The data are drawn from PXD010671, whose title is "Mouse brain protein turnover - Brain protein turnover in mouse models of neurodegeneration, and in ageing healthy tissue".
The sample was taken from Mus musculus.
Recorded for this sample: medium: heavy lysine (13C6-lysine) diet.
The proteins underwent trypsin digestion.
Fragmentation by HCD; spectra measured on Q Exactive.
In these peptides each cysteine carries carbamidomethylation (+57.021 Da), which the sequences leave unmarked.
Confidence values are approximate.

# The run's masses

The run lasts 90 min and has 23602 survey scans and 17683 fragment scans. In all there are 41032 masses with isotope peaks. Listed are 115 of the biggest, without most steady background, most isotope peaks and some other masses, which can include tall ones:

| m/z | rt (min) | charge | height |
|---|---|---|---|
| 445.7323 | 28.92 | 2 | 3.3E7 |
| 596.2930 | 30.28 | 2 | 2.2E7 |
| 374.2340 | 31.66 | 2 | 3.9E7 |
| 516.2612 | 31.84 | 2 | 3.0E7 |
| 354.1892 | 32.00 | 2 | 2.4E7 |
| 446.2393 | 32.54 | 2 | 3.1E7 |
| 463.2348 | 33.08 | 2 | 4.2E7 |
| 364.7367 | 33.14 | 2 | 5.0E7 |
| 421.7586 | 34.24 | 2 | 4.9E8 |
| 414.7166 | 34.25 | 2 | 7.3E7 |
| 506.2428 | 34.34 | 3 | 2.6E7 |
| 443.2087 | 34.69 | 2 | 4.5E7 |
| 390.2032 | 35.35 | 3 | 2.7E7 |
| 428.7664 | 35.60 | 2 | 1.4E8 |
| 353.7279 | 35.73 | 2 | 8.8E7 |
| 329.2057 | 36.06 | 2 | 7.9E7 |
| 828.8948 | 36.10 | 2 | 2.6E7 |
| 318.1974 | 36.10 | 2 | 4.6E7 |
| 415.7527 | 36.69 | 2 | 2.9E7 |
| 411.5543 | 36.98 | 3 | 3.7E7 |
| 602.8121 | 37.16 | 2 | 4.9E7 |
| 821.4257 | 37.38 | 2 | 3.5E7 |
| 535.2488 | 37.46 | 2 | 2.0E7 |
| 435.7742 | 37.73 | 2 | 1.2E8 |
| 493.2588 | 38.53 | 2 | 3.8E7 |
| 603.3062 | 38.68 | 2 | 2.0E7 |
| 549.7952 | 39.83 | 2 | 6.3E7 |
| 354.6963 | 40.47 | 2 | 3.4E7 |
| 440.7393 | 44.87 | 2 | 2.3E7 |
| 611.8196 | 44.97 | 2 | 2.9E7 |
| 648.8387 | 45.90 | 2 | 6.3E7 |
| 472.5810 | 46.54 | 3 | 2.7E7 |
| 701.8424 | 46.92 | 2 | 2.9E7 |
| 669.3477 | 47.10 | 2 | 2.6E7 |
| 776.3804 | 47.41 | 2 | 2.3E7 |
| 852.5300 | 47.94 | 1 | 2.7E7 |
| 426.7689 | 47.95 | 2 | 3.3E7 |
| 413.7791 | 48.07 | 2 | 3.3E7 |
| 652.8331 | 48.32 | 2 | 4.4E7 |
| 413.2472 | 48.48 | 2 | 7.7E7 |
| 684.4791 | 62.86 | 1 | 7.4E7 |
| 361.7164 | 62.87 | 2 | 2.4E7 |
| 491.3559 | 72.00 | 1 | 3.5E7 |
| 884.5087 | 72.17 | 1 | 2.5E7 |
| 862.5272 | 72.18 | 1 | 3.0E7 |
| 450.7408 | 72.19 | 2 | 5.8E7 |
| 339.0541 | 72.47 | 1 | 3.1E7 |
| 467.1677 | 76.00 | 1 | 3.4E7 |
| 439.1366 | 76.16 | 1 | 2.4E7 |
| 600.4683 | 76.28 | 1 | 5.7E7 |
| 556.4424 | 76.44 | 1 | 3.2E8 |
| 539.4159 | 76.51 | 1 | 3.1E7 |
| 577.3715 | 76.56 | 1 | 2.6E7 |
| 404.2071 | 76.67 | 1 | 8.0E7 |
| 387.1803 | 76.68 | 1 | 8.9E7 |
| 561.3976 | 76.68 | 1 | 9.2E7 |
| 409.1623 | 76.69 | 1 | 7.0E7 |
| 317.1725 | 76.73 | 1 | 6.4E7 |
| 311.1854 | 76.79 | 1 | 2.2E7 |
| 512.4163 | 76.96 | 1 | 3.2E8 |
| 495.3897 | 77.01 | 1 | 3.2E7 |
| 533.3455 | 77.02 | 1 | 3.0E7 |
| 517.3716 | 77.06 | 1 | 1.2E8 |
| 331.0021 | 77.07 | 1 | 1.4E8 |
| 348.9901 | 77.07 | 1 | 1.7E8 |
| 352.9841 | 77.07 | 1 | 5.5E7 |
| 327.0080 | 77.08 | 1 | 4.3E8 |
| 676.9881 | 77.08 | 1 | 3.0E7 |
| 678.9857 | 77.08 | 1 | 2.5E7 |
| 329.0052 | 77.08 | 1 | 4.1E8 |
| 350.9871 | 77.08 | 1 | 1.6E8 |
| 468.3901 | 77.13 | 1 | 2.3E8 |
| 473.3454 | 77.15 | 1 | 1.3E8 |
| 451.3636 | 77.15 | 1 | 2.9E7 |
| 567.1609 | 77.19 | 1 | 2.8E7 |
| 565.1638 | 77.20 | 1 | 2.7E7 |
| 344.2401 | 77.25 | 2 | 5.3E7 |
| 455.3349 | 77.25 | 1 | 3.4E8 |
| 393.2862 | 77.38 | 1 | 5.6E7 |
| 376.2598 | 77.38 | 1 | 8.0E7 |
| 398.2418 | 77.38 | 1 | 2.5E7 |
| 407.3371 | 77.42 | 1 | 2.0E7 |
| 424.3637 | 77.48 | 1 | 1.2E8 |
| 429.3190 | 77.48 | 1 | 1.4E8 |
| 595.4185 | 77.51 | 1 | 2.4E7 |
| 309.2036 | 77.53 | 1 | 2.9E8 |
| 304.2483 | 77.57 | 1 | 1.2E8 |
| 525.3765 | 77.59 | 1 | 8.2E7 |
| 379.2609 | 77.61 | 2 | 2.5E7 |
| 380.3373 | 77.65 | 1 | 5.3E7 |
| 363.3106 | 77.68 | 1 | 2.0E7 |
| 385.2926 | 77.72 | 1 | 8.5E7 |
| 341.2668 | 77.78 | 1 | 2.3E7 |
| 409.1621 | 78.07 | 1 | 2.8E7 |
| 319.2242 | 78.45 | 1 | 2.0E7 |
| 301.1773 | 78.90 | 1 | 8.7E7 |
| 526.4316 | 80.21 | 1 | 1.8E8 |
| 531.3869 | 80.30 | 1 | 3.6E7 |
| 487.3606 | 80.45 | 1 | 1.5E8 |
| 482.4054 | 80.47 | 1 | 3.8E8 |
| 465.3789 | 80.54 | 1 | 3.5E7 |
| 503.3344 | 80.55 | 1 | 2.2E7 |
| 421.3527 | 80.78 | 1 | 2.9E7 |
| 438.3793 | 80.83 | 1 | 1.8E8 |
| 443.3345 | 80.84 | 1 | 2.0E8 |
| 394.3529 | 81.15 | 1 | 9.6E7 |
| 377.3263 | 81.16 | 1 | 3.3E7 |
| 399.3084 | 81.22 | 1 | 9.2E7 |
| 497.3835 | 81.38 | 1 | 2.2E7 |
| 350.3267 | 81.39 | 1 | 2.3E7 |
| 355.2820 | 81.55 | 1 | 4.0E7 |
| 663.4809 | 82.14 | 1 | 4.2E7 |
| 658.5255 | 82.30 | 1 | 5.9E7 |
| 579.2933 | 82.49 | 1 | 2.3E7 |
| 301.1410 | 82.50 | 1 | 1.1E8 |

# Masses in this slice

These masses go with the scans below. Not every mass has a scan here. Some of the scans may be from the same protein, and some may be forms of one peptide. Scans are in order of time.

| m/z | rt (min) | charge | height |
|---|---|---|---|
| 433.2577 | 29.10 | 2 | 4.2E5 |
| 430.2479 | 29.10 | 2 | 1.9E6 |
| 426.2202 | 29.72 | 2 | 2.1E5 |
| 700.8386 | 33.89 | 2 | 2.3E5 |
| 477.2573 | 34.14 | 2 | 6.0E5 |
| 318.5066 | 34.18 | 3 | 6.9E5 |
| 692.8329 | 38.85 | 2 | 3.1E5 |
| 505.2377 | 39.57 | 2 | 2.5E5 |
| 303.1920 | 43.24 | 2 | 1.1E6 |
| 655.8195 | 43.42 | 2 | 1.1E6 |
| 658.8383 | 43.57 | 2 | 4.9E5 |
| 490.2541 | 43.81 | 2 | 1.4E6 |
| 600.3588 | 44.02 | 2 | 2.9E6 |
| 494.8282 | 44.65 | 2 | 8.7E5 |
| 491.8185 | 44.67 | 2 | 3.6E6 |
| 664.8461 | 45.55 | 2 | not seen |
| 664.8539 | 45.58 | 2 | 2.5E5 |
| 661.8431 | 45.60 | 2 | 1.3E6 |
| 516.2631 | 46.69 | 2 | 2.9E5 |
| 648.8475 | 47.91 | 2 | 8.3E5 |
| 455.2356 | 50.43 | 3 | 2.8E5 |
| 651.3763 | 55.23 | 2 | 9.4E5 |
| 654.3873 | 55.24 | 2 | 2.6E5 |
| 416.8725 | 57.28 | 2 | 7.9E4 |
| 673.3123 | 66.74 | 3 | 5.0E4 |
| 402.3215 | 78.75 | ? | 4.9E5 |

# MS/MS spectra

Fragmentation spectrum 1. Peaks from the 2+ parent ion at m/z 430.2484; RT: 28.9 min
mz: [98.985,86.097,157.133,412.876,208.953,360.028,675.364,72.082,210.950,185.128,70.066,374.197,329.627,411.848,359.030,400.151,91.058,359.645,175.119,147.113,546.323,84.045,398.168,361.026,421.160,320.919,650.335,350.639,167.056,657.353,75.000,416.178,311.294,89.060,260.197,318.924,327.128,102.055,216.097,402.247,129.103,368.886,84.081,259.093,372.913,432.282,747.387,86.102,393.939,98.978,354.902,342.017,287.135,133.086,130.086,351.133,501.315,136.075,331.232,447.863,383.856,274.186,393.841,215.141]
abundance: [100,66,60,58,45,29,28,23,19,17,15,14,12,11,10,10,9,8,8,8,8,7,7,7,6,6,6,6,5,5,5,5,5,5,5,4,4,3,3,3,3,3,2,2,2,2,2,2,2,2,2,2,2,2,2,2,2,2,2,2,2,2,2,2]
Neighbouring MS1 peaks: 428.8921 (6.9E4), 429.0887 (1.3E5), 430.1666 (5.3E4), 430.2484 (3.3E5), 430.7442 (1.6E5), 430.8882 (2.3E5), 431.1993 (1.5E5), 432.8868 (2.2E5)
Fragment matches:
y1	147.113
y2	260.197
y3	331.232
y4	432.282
y5	546.323
y6	675.364
b2	185.128
y1-H2O	129.103
y1-NH3	130.086
y6-H2O	657.353
a2	157.133
int. NTA	287.135
int. ENTA	416.178
imm. E-H2O	84.045
imm. K-NH3	84.081
imm. L/I	86.097
imm. E	102.055
Candidate: ALENTAIK [firm]
From: Tripeptidyl-peptidase 2 (Tpp2, Q64514)

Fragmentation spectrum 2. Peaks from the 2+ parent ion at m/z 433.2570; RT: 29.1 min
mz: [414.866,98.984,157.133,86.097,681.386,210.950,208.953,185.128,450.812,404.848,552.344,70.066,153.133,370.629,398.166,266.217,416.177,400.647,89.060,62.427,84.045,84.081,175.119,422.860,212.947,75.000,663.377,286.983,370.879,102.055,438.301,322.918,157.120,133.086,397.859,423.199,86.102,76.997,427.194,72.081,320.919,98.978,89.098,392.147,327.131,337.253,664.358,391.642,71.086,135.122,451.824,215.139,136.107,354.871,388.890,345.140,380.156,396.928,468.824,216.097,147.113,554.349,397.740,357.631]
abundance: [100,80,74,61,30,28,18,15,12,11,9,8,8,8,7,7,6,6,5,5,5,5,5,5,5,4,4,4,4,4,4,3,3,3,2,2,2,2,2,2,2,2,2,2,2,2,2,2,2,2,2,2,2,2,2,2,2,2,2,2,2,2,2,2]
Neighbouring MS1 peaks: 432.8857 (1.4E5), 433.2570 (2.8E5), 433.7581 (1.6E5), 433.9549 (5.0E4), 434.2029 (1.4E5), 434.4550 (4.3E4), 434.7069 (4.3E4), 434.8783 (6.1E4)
Against scan 1, this peptide measures about 6.02 Da heavier. The peaks in common include scan 1's b2. Shifted by that mass: scan 1's y1 to 153.133, y2 to 266.217, y3 to 337.253, y4 to 438.301, y5 to 552.344.
Fragment matches:
y1	153.133
y2	266.217
y3	337.253
y4	438.301
y5	552.344
y6	681.386
y7 2+	397.740
b2	185.128
y1-H2O	135.122
y1-NH3	136.107
y6-H2O	663.377
y6-NH3	664.358
a2	157.133
int. ENT-H2O	327.131
int. ENT	345.140
int. ENTA	416.177
imm. E-H2O	84.045
imm. L/I	86.097
imm. E	102.055
Candidate: ALENTAIK(+6) [firm]
From: Tripeptidyl-peptidase 2 (Tpp2, Q64514)

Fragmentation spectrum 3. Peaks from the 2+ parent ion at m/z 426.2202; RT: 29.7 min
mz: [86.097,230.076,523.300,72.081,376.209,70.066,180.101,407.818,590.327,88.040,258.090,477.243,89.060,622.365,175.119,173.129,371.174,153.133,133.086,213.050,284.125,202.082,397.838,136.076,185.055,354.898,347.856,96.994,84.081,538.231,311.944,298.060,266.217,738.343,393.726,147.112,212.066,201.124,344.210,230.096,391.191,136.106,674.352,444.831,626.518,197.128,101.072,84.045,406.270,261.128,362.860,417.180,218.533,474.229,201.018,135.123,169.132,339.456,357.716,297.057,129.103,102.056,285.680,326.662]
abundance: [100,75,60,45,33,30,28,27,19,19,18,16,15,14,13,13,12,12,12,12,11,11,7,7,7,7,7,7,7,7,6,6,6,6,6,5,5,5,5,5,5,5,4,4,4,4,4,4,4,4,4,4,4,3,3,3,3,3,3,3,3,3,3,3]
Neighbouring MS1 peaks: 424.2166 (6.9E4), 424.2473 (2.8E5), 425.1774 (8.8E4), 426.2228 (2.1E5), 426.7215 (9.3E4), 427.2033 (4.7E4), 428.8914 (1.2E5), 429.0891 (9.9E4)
Fragment matches:
y1	153.133
y2	266.217
y4	523.300
y5	622.365
b2	230.076
y1-H2O	135.123
y1-NH3	136.106
b2-H2O	212.066
b2-NH3	213.050
a1	88.040
a2	202.082
int. VP-CO	169.132
int. VP	197.128
int. PC-CO	230.096
int. PC	258.090
int. PCL	371.174
imm. P	70.066
imm. V	72.081
imm. L/I	86.097
Candidate: DNVPCLK(+6) [good]
From: Syntaxin-binding protein 5 (Stxbp5, Q8K400)

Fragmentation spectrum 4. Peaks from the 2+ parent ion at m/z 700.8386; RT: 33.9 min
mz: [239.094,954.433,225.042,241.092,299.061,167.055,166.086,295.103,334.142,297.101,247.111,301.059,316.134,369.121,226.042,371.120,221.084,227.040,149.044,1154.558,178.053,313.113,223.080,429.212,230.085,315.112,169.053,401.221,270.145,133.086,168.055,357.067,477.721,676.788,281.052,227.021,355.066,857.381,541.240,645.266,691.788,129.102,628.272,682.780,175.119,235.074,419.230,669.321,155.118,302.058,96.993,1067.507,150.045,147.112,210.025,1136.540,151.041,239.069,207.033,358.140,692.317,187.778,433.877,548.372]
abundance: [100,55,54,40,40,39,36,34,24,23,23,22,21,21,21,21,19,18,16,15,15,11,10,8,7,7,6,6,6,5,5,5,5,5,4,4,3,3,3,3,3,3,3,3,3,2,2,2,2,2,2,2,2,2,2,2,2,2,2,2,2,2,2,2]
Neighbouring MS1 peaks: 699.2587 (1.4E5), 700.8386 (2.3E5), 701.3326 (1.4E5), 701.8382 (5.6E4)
Fragment matches:
y1	147.112
y4	541.240
y5	628.272
y7	857.381
y8	954.433
y8 2+	477.721
y9	1067.507
y10	1154.558
b2	247.111
b3	334.142
y1-H2O	129.102
y10-H2O	1136.540
b3-CH4SO	270.145
b3-H2O	316.134
b4-H2O	429.212
precursor-NH3 2+	692.317
int. PTQSCA	645.266
Candidate: VM(ox)SLPTQSCAYK [good]
From: Syntaxin-binding protein 5 (Stxbp5, Q8K400)

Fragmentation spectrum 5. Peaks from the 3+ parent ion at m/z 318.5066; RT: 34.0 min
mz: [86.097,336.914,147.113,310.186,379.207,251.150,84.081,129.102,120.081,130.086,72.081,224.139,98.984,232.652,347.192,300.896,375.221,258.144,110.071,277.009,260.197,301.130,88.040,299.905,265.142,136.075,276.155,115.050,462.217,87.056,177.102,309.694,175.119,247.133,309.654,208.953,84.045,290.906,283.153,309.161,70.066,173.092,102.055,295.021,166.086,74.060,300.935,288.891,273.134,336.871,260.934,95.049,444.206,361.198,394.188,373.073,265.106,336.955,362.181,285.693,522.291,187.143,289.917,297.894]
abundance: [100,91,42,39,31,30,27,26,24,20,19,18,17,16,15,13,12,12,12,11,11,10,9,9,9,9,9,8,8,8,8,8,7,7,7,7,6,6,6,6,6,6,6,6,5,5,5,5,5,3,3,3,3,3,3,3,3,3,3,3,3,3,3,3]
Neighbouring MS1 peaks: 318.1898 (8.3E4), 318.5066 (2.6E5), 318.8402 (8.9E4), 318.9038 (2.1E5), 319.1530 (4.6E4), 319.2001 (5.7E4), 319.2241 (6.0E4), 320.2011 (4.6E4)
Fragment matches:
y1	147.113
y1 2+	74.060
y2	276.155
y3	347.192
y4	462.217
b2	251.150
b3	379.207
y1-H2O	129.102
y1-NH3	130.086
y2-H2O	258.144
y4-H2O	444.206
b3-H2O	361.198
b3-NH3	362.181
imm. E-H2O	84.045
imm. K-NH3	84.081
imm. L/I	86.097
imm. D	88.040
imm. E	102.055
imm. H	110.071
Candidate: LHQLDAEK [firm]
From: Tripeptidyl-peptidase 2 (Tpp2, Q64514)

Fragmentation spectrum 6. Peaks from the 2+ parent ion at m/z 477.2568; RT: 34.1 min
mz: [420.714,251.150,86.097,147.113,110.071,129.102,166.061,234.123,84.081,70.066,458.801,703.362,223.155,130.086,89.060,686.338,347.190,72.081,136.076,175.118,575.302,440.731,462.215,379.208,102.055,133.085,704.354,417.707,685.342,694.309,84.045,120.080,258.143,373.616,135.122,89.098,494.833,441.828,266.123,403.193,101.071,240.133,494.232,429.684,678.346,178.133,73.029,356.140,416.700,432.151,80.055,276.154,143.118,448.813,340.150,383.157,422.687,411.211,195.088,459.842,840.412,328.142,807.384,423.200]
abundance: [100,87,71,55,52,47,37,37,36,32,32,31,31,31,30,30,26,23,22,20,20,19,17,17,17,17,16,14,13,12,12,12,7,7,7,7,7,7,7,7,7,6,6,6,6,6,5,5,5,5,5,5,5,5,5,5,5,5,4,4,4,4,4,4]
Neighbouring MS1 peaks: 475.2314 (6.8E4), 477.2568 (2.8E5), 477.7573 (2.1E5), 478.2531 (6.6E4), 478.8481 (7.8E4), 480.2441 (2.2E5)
The same neutral mass as scan 5, at another charge and at about the same time. The peaks in common include scan 5's b2, b3, y1, y2, y3 and y4.
Fragment matches:
y1	147.113
y2	276.154
y3	347.190
y4	462.215
y5	575.302
y6	703.362
y7	840.412
y7 2+	420.714
b2	251.150
b3	379.208
b6	678.346
b7	807.384
y1-H2O	129.102
y1-NH3	130.086
y2-H2O	258.143
y6-H2O	685.342
y6-NH3	686.338
a2	223.155
int. HQ	266.123
int. HQLD	494.232
imm. E-H2O	84.045
imm. K-NH3	84.081
imm. L/I	86.097
imm. Q	101.071
imm. E	102.055
imm. H	110.071
Candidate: LHQLDAEK [firm]
From: Tripeptidyl-peptidase 2 (Tpp2, Q64514)

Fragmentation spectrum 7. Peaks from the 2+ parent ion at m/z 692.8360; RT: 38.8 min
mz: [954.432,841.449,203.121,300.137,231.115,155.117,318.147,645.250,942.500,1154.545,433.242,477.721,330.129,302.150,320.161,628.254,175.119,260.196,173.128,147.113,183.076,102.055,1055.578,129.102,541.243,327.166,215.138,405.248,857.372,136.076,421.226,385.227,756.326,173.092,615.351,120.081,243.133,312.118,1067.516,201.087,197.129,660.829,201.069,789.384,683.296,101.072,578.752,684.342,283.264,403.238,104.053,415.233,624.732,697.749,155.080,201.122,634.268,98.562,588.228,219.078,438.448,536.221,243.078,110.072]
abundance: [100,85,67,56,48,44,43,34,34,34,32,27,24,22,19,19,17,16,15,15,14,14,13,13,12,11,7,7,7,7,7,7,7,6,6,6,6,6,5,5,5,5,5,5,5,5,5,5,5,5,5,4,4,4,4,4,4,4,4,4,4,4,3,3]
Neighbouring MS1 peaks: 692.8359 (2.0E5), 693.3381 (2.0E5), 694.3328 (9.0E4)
Relative to scan 4, this peptide measures about 16.01 Da lighter. The peaks in common include that scan's y1, y4, y7, y8, y8 2+, y9 and y10.
Fragment matches:
y1	147.113
y4	541.243
y6	756.326
y7	857.372
y8	954.432
y8 2+	477.721
y9	1067.516
y10	1154.545
b2	231.115
b3	318.147
y1-H2O	129.102
b3-H2O	300.137
a2	203.121
int. SL-CO	173.128
int. MS-H2O	201.069
int. SL	201.122
int. MS	219.078
int. PTQ	327.166
imm. Q	101.072
imm. M	104.053
imm. Y	136.076
Candidate: VMSLPTQSCAYK [firm]
From: Syntaxin-binding protein 5 (Stxbp5, Q8K400)

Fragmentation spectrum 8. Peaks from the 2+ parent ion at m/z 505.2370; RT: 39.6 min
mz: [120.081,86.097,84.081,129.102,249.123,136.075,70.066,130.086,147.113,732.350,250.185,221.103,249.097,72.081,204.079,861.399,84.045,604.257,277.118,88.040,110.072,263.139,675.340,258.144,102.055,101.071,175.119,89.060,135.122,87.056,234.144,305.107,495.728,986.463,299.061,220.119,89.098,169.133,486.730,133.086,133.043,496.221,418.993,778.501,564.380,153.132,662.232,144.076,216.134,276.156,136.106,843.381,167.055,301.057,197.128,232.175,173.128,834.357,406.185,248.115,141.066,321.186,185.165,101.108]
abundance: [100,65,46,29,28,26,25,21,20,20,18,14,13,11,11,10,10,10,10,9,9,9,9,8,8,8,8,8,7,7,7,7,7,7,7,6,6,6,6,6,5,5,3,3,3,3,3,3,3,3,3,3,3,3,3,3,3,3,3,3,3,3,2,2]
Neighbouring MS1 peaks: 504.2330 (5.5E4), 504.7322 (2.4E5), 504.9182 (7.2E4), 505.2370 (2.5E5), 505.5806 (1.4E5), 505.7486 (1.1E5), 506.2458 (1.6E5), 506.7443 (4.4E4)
Fragment matches:
y1	153.132
y2	250.185
y5	675.340
y1-H2O	135.122
y1-NH3	136.106
y2-H2O	232.175
a1	87.056
a2	144.076
imm. P	70.066
imm. D	88.040
imm. F	120.081
imm. Y	136.075
Candidate: NGYDFYPK(+6) [tentative]
From: Tripeptidyl-peptidase 2 (Tpp2, Q64514), if the peptide is right

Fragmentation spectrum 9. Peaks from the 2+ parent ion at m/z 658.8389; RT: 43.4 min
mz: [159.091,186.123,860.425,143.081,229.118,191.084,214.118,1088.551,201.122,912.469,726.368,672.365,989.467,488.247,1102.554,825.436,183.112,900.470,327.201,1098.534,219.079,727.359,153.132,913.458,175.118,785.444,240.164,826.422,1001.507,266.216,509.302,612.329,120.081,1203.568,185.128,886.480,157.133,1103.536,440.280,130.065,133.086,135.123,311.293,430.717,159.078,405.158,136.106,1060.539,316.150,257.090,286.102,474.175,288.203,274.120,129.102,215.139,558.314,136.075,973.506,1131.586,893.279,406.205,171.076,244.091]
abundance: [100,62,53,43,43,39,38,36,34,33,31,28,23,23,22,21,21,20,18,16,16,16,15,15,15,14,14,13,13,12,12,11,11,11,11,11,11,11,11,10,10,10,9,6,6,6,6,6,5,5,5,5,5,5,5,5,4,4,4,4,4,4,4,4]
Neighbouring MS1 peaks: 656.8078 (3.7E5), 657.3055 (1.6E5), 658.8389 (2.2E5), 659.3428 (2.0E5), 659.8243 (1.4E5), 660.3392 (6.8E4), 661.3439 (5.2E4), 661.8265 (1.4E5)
Fragment matches:
y1	153.132
y2	266.216
y4	509.302
y5	672.365
y6	785.444
y7	900.470
y8	1001.507
y9	1088.551
y10	1203.568
b2	229.118
b3	316.150
y1-H2O	135.123
y1-NH3	136.106
a2	201.122
imm. Y	136.075
Candidate: LDSTDIYNELK(+6) [firm]
From: Tripeptidyl-peptidase 2 (Tpp2, Q64514)

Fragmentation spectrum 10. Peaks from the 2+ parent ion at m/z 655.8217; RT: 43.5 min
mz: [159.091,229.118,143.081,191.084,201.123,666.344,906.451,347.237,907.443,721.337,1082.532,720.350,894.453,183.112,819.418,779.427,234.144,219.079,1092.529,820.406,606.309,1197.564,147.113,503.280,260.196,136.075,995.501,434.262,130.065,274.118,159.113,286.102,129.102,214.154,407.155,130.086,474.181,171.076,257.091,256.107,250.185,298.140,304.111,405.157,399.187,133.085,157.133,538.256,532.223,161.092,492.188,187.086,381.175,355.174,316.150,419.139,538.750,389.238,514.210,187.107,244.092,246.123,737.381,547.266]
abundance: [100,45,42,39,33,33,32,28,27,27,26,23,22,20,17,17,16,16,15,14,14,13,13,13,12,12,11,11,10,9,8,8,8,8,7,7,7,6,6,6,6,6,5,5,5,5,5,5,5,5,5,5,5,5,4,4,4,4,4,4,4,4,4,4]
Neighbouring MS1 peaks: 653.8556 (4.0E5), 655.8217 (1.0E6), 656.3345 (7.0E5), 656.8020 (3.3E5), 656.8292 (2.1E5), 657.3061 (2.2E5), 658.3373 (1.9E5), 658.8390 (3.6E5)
Relative to scan 9, this peptide measures about 6.03 Da lighter. Recurring here: that scan's b2 and b3. Shifted by that mass: that scan's y4 to 503.280, y5 to 666.344, y6 to 779.427, y7 to 894.453, y9 to 1082.532.
Fragment matches:
y1	147.113
y2	260.196
y3	389.238
y4	503.280
y5	666.344
y6	779.427
y7	894.453
y8	995.501
y9	1082.532
y10	1197.564
b2	229.118
b3	316.150
b5	532.223
y1-H2O	129.102
y1-NH3	130.086
b3-H2O	298.140
b4-H2O	399.187
b5-H2O	514.210
a2	201.123
int. DST-H2O	286.102
int. DST	304.111
int. YNE	407.155
int. DSTD	419.139
imm. Y	136.075
Candidate: LDSTDIYNELK [good]
From: Tripeptidyl-peptidase 2 (Tpp2, Q64514)
Probable co-eluting peptide: SMWSVNGDSISK [z=2] - b2 219.079, y2 234.144, b3 405.157, y4 434.262, b4 492.188, y6 606.309, y7 720.350, y8 819.418, y9 906.451, y10 1092.529

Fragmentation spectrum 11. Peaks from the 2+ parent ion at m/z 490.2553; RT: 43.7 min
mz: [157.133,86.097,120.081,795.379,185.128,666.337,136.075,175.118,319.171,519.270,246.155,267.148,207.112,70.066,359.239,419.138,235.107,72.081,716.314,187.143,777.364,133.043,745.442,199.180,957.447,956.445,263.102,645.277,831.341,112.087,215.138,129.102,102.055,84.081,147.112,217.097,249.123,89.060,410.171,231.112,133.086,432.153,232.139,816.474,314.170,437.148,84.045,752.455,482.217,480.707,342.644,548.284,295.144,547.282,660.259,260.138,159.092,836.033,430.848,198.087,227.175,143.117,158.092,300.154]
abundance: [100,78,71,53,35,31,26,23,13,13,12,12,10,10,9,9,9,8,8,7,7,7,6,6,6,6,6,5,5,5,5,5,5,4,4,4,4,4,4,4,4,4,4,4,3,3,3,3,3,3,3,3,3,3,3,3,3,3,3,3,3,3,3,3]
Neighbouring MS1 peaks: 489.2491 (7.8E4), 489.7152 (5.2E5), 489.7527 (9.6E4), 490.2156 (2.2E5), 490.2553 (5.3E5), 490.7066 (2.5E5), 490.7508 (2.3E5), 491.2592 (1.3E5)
Fragment matches:
y1	175.118
y2	246.155
y3	359.239
y4	519.270
y4 2+	260.138
y5	666.337
y6	795.379
b2	185.128
b3	314.170
y1-NH3	158.092
y6-H2O	777.364
a2	157.133
int. EFC-H2O	419.138
int. EFC	437.148
imm. E-H2O	84.045
imm. L/I	86.097
imm. E	102.055
imm. R-NH3	112.087
imm. F	120.081
imm. C(cam)	133.043
Candidate: AIEFCIAR [firm]
From: Tripeptidyl-peptidase 2 (Tpp2, Q64514)
Probable co-eluting peptide: FDAYCFR [z=2] - b2 263.102, y3 482.217, y4 645.277, y5 716.314, y6 831.341

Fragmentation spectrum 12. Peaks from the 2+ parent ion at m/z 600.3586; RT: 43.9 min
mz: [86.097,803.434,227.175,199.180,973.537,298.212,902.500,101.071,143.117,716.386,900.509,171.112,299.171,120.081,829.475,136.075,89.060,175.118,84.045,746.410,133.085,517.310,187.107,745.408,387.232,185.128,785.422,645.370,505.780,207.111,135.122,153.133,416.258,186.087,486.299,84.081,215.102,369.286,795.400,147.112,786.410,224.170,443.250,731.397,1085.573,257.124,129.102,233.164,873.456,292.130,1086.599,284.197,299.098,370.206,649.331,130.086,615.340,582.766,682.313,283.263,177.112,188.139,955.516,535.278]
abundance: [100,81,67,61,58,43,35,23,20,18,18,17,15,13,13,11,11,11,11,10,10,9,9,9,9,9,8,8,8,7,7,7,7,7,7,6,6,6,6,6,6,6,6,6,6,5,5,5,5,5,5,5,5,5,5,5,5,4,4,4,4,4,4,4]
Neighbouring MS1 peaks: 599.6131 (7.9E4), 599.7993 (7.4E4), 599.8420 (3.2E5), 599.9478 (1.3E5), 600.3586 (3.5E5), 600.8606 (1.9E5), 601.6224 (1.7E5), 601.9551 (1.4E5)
Fragment matches:
y1	175.118
y4	416.258
y5	517.310
y6	645.370
y7	746.410
y8	803.434
y9	902.500
y10	973.537
b2	227.175
b3	298.212
y8-H2O	785.422
y8-NH3	786.410
a2	199.180
int. AV-CO	143.117
int. AV	171.112
int. LA	185.128
int. LAV	284.197
imm. Q-NH3	84.045
imm. L/I	86.097
imm. Q	101.071
Candidate: ILAVGTQTGALR [firm]
From: Syntaxin-binding protein 5 (Stxbp5, Q8K400)

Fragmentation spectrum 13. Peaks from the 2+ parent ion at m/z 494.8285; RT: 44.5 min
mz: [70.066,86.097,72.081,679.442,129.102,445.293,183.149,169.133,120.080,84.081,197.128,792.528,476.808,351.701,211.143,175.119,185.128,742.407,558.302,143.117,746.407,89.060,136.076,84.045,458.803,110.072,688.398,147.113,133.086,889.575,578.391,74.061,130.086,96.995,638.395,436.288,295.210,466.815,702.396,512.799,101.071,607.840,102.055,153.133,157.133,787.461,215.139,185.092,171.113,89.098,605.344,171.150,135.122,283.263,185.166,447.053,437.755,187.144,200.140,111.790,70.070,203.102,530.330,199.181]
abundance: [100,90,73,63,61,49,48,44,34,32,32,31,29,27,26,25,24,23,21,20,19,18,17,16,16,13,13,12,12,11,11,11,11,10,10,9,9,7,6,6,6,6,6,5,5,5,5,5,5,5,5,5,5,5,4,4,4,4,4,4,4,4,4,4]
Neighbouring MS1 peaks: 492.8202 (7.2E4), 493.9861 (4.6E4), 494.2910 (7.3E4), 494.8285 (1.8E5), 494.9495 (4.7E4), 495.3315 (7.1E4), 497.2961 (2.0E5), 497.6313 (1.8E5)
Fragment matches:
y1	153.133
y3	295.210
y6	578.391
y7	679.442
y8	792.528
y9	889.575
y9 2+	445.293
b2	197.128
y1-H2O	135.122
y9-H2O 2+	436.288
a2	169.133
int. AV-CO	143.117
int. IA-CO	157.133
int. AV	171.113
int. PI-CO	183.149
int. IA	185.128
int. IT-CO	187.144
int. PI	211.143
int. IT	215.139
imm. P	70.066
imm. V	72.081
imm. T	74.061
imm. L/I	86.097
Candidate: VPITAVIAAK(+6) [firm]
From: Tripeptidyl-peptidase 2 (Tpp2, Q64514)

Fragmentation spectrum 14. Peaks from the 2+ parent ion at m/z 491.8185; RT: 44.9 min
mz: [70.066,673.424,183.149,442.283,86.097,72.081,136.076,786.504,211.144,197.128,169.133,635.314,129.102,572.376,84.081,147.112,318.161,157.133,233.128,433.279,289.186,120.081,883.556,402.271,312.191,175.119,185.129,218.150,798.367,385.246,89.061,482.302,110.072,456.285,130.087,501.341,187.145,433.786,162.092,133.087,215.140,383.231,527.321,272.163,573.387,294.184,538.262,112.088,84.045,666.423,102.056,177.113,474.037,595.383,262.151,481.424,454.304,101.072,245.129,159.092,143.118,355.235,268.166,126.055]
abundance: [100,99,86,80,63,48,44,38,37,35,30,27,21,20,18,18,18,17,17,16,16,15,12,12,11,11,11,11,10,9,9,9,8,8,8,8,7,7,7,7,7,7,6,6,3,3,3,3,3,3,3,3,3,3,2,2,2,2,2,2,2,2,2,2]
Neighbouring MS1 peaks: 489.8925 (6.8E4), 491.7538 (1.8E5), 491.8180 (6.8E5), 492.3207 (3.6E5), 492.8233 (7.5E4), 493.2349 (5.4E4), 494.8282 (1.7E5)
Relative to scan 13, this peptide measures about 6.02 Da lighter. The peaks in common include that scan's b2. Moved by the same mass: that scan's y1 to 147.112, y3 to 289.186, y6 to 572.376, y7 to 673.424, y8 to 786.504.
Fragment matches:
y1	147.112
y2	218.150
y3	289.186
y4	402.271
y5	501.341
y6	572.376
y7	673.424
y8	786.504
y9	883.556
y9 2+	442.283
b2	197.128
b5	482.302
y1-H2O	129.102
y1-NH3	130.087
y3-NH3	272.163
y4-NH3	385.246
y9-H2O 2+	433.279
a2	169.133
a5	454.304
int. IA-CO	157.133
int. PI-CO	183.149
int. IA	185.129
int. IT-CO	187.145
int. PI	211.144
int. IT	215.140
int. PIT	312.191
int. AVIA	355.235
int. PITA	383.231
int. PITAVI	595.383
imm. P	70.066
imm. V	72.081
imm. K-NH3	84.081
imm. L/I	86.097
Candidate: VPITAVIAAK [firm]
From: Tripeptidyl-peptidase 2 (Tpp2, Q64514)

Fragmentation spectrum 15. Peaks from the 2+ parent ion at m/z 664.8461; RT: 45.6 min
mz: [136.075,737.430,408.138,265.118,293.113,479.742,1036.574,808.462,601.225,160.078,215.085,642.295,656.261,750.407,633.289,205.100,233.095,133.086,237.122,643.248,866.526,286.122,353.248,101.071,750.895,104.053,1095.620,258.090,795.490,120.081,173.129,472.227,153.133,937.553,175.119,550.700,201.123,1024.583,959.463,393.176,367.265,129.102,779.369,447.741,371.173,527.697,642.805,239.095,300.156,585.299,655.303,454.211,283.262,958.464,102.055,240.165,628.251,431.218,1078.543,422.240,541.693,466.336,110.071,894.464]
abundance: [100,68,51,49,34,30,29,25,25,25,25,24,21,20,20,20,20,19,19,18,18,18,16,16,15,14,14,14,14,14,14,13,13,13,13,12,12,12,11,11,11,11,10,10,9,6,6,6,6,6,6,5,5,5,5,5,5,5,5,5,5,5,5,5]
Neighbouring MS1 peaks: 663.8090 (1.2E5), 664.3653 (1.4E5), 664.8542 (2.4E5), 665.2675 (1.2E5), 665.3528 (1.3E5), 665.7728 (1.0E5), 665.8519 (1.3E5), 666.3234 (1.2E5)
Fragment matches:
y1	153.133
y3	367.265
y6	737.430
y7	808.462
y9	1036.574
b2	293.113
b3	408.138
a2	265.118
int. DLA	300.156
int. PCI	371.173
imm. E	102.055
imm. Y	136.075
Candidate: YEDLAPCITLK(+6) [firm]
From: Tripeptidyl-peptidase 2 (Tpp2, Q64514)

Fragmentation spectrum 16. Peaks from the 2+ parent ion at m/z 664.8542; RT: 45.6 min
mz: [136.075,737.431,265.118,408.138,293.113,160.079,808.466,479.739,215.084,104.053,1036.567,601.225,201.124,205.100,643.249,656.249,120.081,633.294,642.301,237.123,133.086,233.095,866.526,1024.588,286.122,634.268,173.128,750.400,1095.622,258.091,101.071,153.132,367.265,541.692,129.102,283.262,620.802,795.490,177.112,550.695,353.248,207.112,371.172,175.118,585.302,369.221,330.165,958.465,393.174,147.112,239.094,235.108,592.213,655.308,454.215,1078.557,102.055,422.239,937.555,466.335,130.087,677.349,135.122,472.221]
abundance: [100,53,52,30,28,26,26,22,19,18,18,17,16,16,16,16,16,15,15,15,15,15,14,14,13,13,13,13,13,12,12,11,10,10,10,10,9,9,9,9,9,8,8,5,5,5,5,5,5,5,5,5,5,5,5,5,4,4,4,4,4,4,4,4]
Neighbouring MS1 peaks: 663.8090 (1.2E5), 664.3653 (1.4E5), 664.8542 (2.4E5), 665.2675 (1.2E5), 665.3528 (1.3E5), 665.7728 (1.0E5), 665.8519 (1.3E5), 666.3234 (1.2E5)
The same precursor as scan 15 and at about the same time. The peaks in common include scan 15's b2, b3, y1, y3, y6, y7 and y9.
Fragment matches:
y1	153.132
y3	367.265
y6	737.431
y6 2+	369.221
y7	808.466
y9	1036.567
b2	293.113
b3	408.138
y1-H2O	135.122
a2	265.118
int. PCI	371.172
int. PCIT	472.221
int. PCITL	585.302
imm. E	102.055
imm. Y	136.075
Candidate: YEDLAPCITLK(+6) [good]
From: Tripeptidyl-peptidase 2 (Tpp2, Q64514)

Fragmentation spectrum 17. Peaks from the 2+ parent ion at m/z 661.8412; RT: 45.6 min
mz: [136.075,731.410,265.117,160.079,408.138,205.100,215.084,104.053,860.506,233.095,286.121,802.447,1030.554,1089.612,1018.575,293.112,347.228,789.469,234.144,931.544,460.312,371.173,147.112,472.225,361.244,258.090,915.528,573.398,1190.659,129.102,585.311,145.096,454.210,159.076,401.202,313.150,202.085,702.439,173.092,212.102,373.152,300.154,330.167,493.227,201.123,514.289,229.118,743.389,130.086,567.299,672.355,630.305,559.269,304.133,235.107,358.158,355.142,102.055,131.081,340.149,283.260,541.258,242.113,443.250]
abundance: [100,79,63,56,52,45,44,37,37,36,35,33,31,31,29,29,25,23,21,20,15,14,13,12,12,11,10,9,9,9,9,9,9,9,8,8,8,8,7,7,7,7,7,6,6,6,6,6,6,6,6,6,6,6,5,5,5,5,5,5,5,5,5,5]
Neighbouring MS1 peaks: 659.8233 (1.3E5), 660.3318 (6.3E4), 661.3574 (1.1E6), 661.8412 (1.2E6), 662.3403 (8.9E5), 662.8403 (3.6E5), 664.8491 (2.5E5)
Compared with scan 15, this peptide measures about 6.01 Da lighter. Recurring here: scan 15's b2 and b3. Moved by the same mass: scan 15's y6 to 731.410, y7 to 802.447, y9 to 1030.554.
Fragment matches:
y1	147.112
y3	361.244
y6	731.410
y7	802.447
y8	915.528
y9	1030.554
b2	293.112
b3	408.138
y1-H2O	129.102
y1-NH3	130.086
a2	265.117
int. DLA	300.154
int. EDL-H2O	340.149
int. EDL	358.158
int. PCI	371.173
imm. E	102.055
imm. Y	136.075
Candidate: YEDLAPCITLK [firm]
From: Tripeptidyl-peptidase 2 (Tpp2, Q64514)
Probable co-eluting peptide: MTASAASELILSK [z=2] - b2 233.095, y2 234.144, b3 304.133, y3 347.228, y4 460.312, y5 573.398, y6 702.439, y7 789.469, y8 860.506, y9 931.544, y10 1018.575, y11 1089.612, y12 1190.659

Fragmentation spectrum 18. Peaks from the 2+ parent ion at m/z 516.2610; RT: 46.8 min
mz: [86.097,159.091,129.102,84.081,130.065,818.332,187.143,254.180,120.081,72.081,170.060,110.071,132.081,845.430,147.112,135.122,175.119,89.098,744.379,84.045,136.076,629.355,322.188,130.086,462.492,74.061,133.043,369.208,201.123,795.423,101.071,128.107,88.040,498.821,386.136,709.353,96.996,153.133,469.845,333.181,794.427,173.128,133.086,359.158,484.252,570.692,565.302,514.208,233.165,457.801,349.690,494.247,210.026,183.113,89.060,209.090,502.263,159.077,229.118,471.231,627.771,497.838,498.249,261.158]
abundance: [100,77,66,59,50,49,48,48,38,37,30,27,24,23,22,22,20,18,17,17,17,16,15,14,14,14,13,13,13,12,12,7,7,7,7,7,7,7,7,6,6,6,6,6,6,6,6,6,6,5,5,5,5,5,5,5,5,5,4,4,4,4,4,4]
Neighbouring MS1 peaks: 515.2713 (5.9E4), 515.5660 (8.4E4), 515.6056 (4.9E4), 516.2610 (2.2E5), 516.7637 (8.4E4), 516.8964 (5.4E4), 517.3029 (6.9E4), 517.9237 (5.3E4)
Fragment matches:
y1	153.133
y2	254.180
y3	369.208
y5	629.355
y6	744.379
y7	845.430
y1-H2O	135.122
imm. T	74.061
imm. L/I	86.097
imm. D	88.040
imm. F	120.081
imm. W	159.091
Candidate: WTDLFDTK(+6) [good]
From: Tripeptidyl-peptidase 2 (Tpp2, Q64514)

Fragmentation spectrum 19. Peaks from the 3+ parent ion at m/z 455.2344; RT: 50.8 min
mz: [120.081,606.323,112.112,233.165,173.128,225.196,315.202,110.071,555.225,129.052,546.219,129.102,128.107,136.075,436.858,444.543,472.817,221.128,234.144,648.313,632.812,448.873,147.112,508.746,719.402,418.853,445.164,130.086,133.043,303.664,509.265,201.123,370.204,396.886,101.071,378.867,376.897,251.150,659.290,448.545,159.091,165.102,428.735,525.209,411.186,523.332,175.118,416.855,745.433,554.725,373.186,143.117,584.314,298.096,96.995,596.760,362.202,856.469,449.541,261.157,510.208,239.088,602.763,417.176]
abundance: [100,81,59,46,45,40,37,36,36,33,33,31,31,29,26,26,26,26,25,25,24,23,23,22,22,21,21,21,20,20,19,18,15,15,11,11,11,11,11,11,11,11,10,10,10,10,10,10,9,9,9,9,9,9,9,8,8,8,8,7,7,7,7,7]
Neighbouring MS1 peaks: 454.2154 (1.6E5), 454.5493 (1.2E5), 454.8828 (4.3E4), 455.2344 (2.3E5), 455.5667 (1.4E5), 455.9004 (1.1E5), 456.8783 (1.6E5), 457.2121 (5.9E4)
Fragment matches:
y1	147.112
y2	234.144
y3	362.202
y4	509.265
y5	606.323
y5 2+	303.664
y6	719.402
y7	856.469
y7 2+	428.735
y8 2+	508.746
y10 2+	632.812
b2	201.123
y1-H2O	129.102
y1-NH3	130.086
a2	173.128
int. PFQ	373.186
int. FCH	445.164
imm. Q	101.071
imm. H	110.071
imm. F	120.081
imm. C(cam)	133.043
Candidate: VTFCHLPFQSK [firm]
From: Syntaxin-binding protein 5 (Stxbp5, Q8K400)

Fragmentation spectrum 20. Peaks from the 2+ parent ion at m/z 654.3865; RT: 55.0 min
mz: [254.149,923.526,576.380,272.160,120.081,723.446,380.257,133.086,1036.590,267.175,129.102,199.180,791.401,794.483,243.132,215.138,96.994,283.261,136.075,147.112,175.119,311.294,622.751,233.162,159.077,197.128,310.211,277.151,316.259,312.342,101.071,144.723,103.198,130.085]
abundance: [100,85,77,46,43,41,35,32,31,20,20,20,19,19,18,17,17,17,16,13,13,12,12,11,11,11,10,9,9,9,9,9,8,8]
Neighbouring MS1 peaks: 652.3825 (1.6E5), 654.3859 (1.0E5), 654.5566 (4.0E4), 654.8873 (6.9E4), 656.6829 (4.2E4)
Fragment matches:
y3	267.175
y4	380.257
y6	576.380
y7	723.446
y8	794.483
y9	923.526
b2	159.077
b3	272.160
b3-H2O	254.149
int. PV	197.128
int. TL	215.138
int. IE	243.132
int. PVL	310.211
imm. F	120.081
Candidate: GTLIEAFPVLGGK(+6) [firm]
From: Tripeptidyl-peptidase 2 (Tpp2, Q64514)

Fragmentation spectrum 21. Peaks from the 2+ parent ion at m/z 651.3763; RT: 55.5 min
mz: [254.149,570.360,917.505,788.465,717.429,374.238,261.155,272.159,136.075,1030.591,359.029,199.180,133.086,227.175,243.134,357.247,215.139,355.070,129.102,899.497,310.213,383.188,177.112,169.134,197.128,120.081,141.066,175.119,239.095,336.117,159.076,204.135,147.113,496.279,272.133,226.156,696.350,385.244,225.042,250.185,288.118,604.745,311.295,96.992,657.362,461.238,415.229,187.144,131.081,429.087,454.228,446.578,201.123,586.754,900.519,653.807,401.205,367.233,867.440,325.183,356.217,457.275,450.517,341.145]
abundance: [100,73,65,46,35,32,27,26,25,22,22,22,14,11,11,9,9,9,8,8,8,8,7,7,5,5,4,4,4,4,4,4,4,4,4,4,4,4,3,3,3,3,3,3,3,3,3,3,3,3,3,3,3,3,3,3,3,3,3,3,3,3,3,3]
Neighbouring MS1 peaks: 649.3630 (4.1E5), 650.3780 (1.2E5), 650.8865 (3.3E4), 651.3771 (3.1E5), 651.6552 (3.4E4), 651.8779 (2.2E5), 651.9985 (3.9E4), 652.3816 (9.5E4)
Compared with scan 20, this peptide measures about 6.02 Da lighter. Recurring here: that scan's b2 and b3. Moved by the same mass: that scan's y3 to 261.155, y4 to 374.238, y6 to 570.360, y7 to 717.429, y8 to 788.465.
Fragment matches:
y1	147.113
y2	204.135
y3	261.155
y4	374.238
y6	570.360
y7	717.429
y8	788.465
y9	917.505
y10	1030.591
b2	159.076
b3	272.159
b4	385.244
y1-H2O	129.102
y9-H2O	899.497
b2-H2O	141.066
b3-H2O	254.149
b4-H2O	367.233
b5-H2O	496.279
a2	131.081
a4	357.247
int. PV-CO	169.134
int. TL-CO	187.144
int. PV	197.128
int. LI-CO	199.180
int. TL	215.139
int. LI	227.175
int. IE	243.134
int. PVL	310.213
int. LIE	356.217
int. IEAF	461.238
imm. F	120.081
Candidate: GTLIEAFPVLGGK [firm]
From: Tripeptidyl-peptidase 2 (Tpp2, Q64514)

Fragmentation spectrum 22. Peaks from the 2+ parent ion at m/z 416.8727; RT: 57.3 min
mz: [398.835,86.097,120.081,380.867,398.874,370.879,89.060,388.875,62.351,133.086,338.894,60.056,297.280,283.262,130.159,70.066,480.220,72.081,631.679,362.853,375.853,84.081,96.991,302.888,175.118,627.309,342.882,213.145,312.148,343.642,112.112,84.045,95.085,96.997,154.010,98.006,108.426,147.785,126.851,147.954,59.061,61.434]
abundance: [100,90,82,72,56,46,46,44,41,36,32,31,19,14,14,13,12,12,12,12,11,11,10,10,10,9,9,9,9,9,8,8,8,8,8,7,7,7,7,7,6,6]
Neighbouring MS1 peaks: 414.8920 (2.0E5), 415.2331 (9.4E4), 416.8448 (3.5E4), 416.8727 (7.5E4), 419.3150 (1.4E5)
Fragment matches: no ion series assigned
Candidate: none found

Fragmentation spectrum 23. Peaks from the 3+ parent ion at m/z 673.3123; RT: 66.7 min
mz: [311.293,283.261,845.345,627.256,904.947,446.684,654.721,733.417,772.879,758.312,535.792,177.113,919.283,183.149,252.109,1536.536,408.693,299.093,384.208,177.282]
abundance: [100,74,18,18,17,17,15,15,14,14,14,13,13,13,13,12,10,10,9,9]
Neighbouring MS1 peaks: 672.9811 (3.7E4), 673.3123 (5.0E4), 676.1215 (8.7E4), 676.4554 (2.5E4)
Fragment matches: no ion series assigned
Candidate: unidentified

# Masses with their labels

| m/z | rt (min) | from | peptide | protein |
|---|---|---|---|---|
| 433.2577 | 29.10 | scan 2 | ALENTAIK(+6) | Tpp2 |
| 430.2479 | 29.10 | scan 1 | ALENTAIK | Tpp2 |
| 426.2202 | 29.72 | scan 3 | DNVPCLK(+6) | Stxbp5 |
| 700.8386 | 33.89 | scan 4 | VM(ox)SLPTQSCAYK | Stxbp5 |
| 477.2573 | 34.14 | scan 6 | LHQLDAEK | Tpp2 |
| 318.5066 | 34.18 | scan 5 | LHQLDAEK | Tpp2 |
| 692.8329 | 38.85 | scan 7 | VMSLPTQSCAYK | Stxbp5 |
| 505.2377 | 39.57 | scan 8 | NGYDFYPK(+6) (only a guess) | Tpp2, if the peptide is right |
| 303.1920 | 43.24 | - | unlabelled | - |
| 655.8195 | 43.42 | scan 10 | LDSTDIYNELK | Tpp2 |
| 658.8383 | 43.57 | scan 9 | LDSTDIYNELK(+6) | Tpp2 |
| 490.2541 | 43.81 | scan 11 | AIEFCIAR | Tpp2 |
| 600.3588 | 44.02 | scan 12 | ILAVGTQTGALR | Stxbp5 |
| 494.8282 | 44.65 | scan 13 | VPITAVIAAK(+6) | Tpp2 |
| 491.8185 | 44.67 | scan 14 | VPITAVIAAK | Tpp2 |
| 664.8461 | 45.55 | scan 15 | YEDLAPCITLK(+6) | Tpp2 |
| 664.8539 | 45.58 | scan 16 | YEDLAPCITLK(+6) | Tpp2 |
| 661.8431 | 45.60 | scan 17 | YEDLAPCITLK | Tpp2 |
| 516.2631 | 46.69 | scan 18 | WTDLFDTK(+6) | Tpp2 |
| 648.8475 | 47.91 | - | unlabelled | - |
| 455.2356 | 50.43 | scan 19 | VTFCHLPFQSK | Stxbp5 |
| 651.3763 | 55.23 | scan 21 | GTLIEAFPVLGGK | Tpp2 |
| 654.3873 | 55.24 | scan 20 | GTLIEAFPVLGGK(+6) | Tpp2 |
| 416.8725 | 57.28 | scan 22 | unlabelled | - |
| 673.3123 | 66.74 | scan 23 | unlabelled | - |
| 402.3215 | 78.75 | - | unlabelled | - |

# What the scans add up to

- Scans 1, 2, 5, 6, 9, 10, 11, 13, 14, 15, 16, 17, 18, 20 and 21: 8 peptides of Tripeptidyl-peptidase 2 (Tpp2, Q64514). These scans cover residues 481-488, 629-638, 716-736, 781-791, 1049-1059, 1073-1080 and 1186-1193 of its 1262 residues. Scan 8 may belong here too.
- Scans 3, 4, 7, 12 and 19: 4 peptides of Syntaxin-binding protein 5 (Stxbp5, Q8K400). These scans cover residues 72-83, 146-156, 596-602 and 926-937 of its 1152 residues.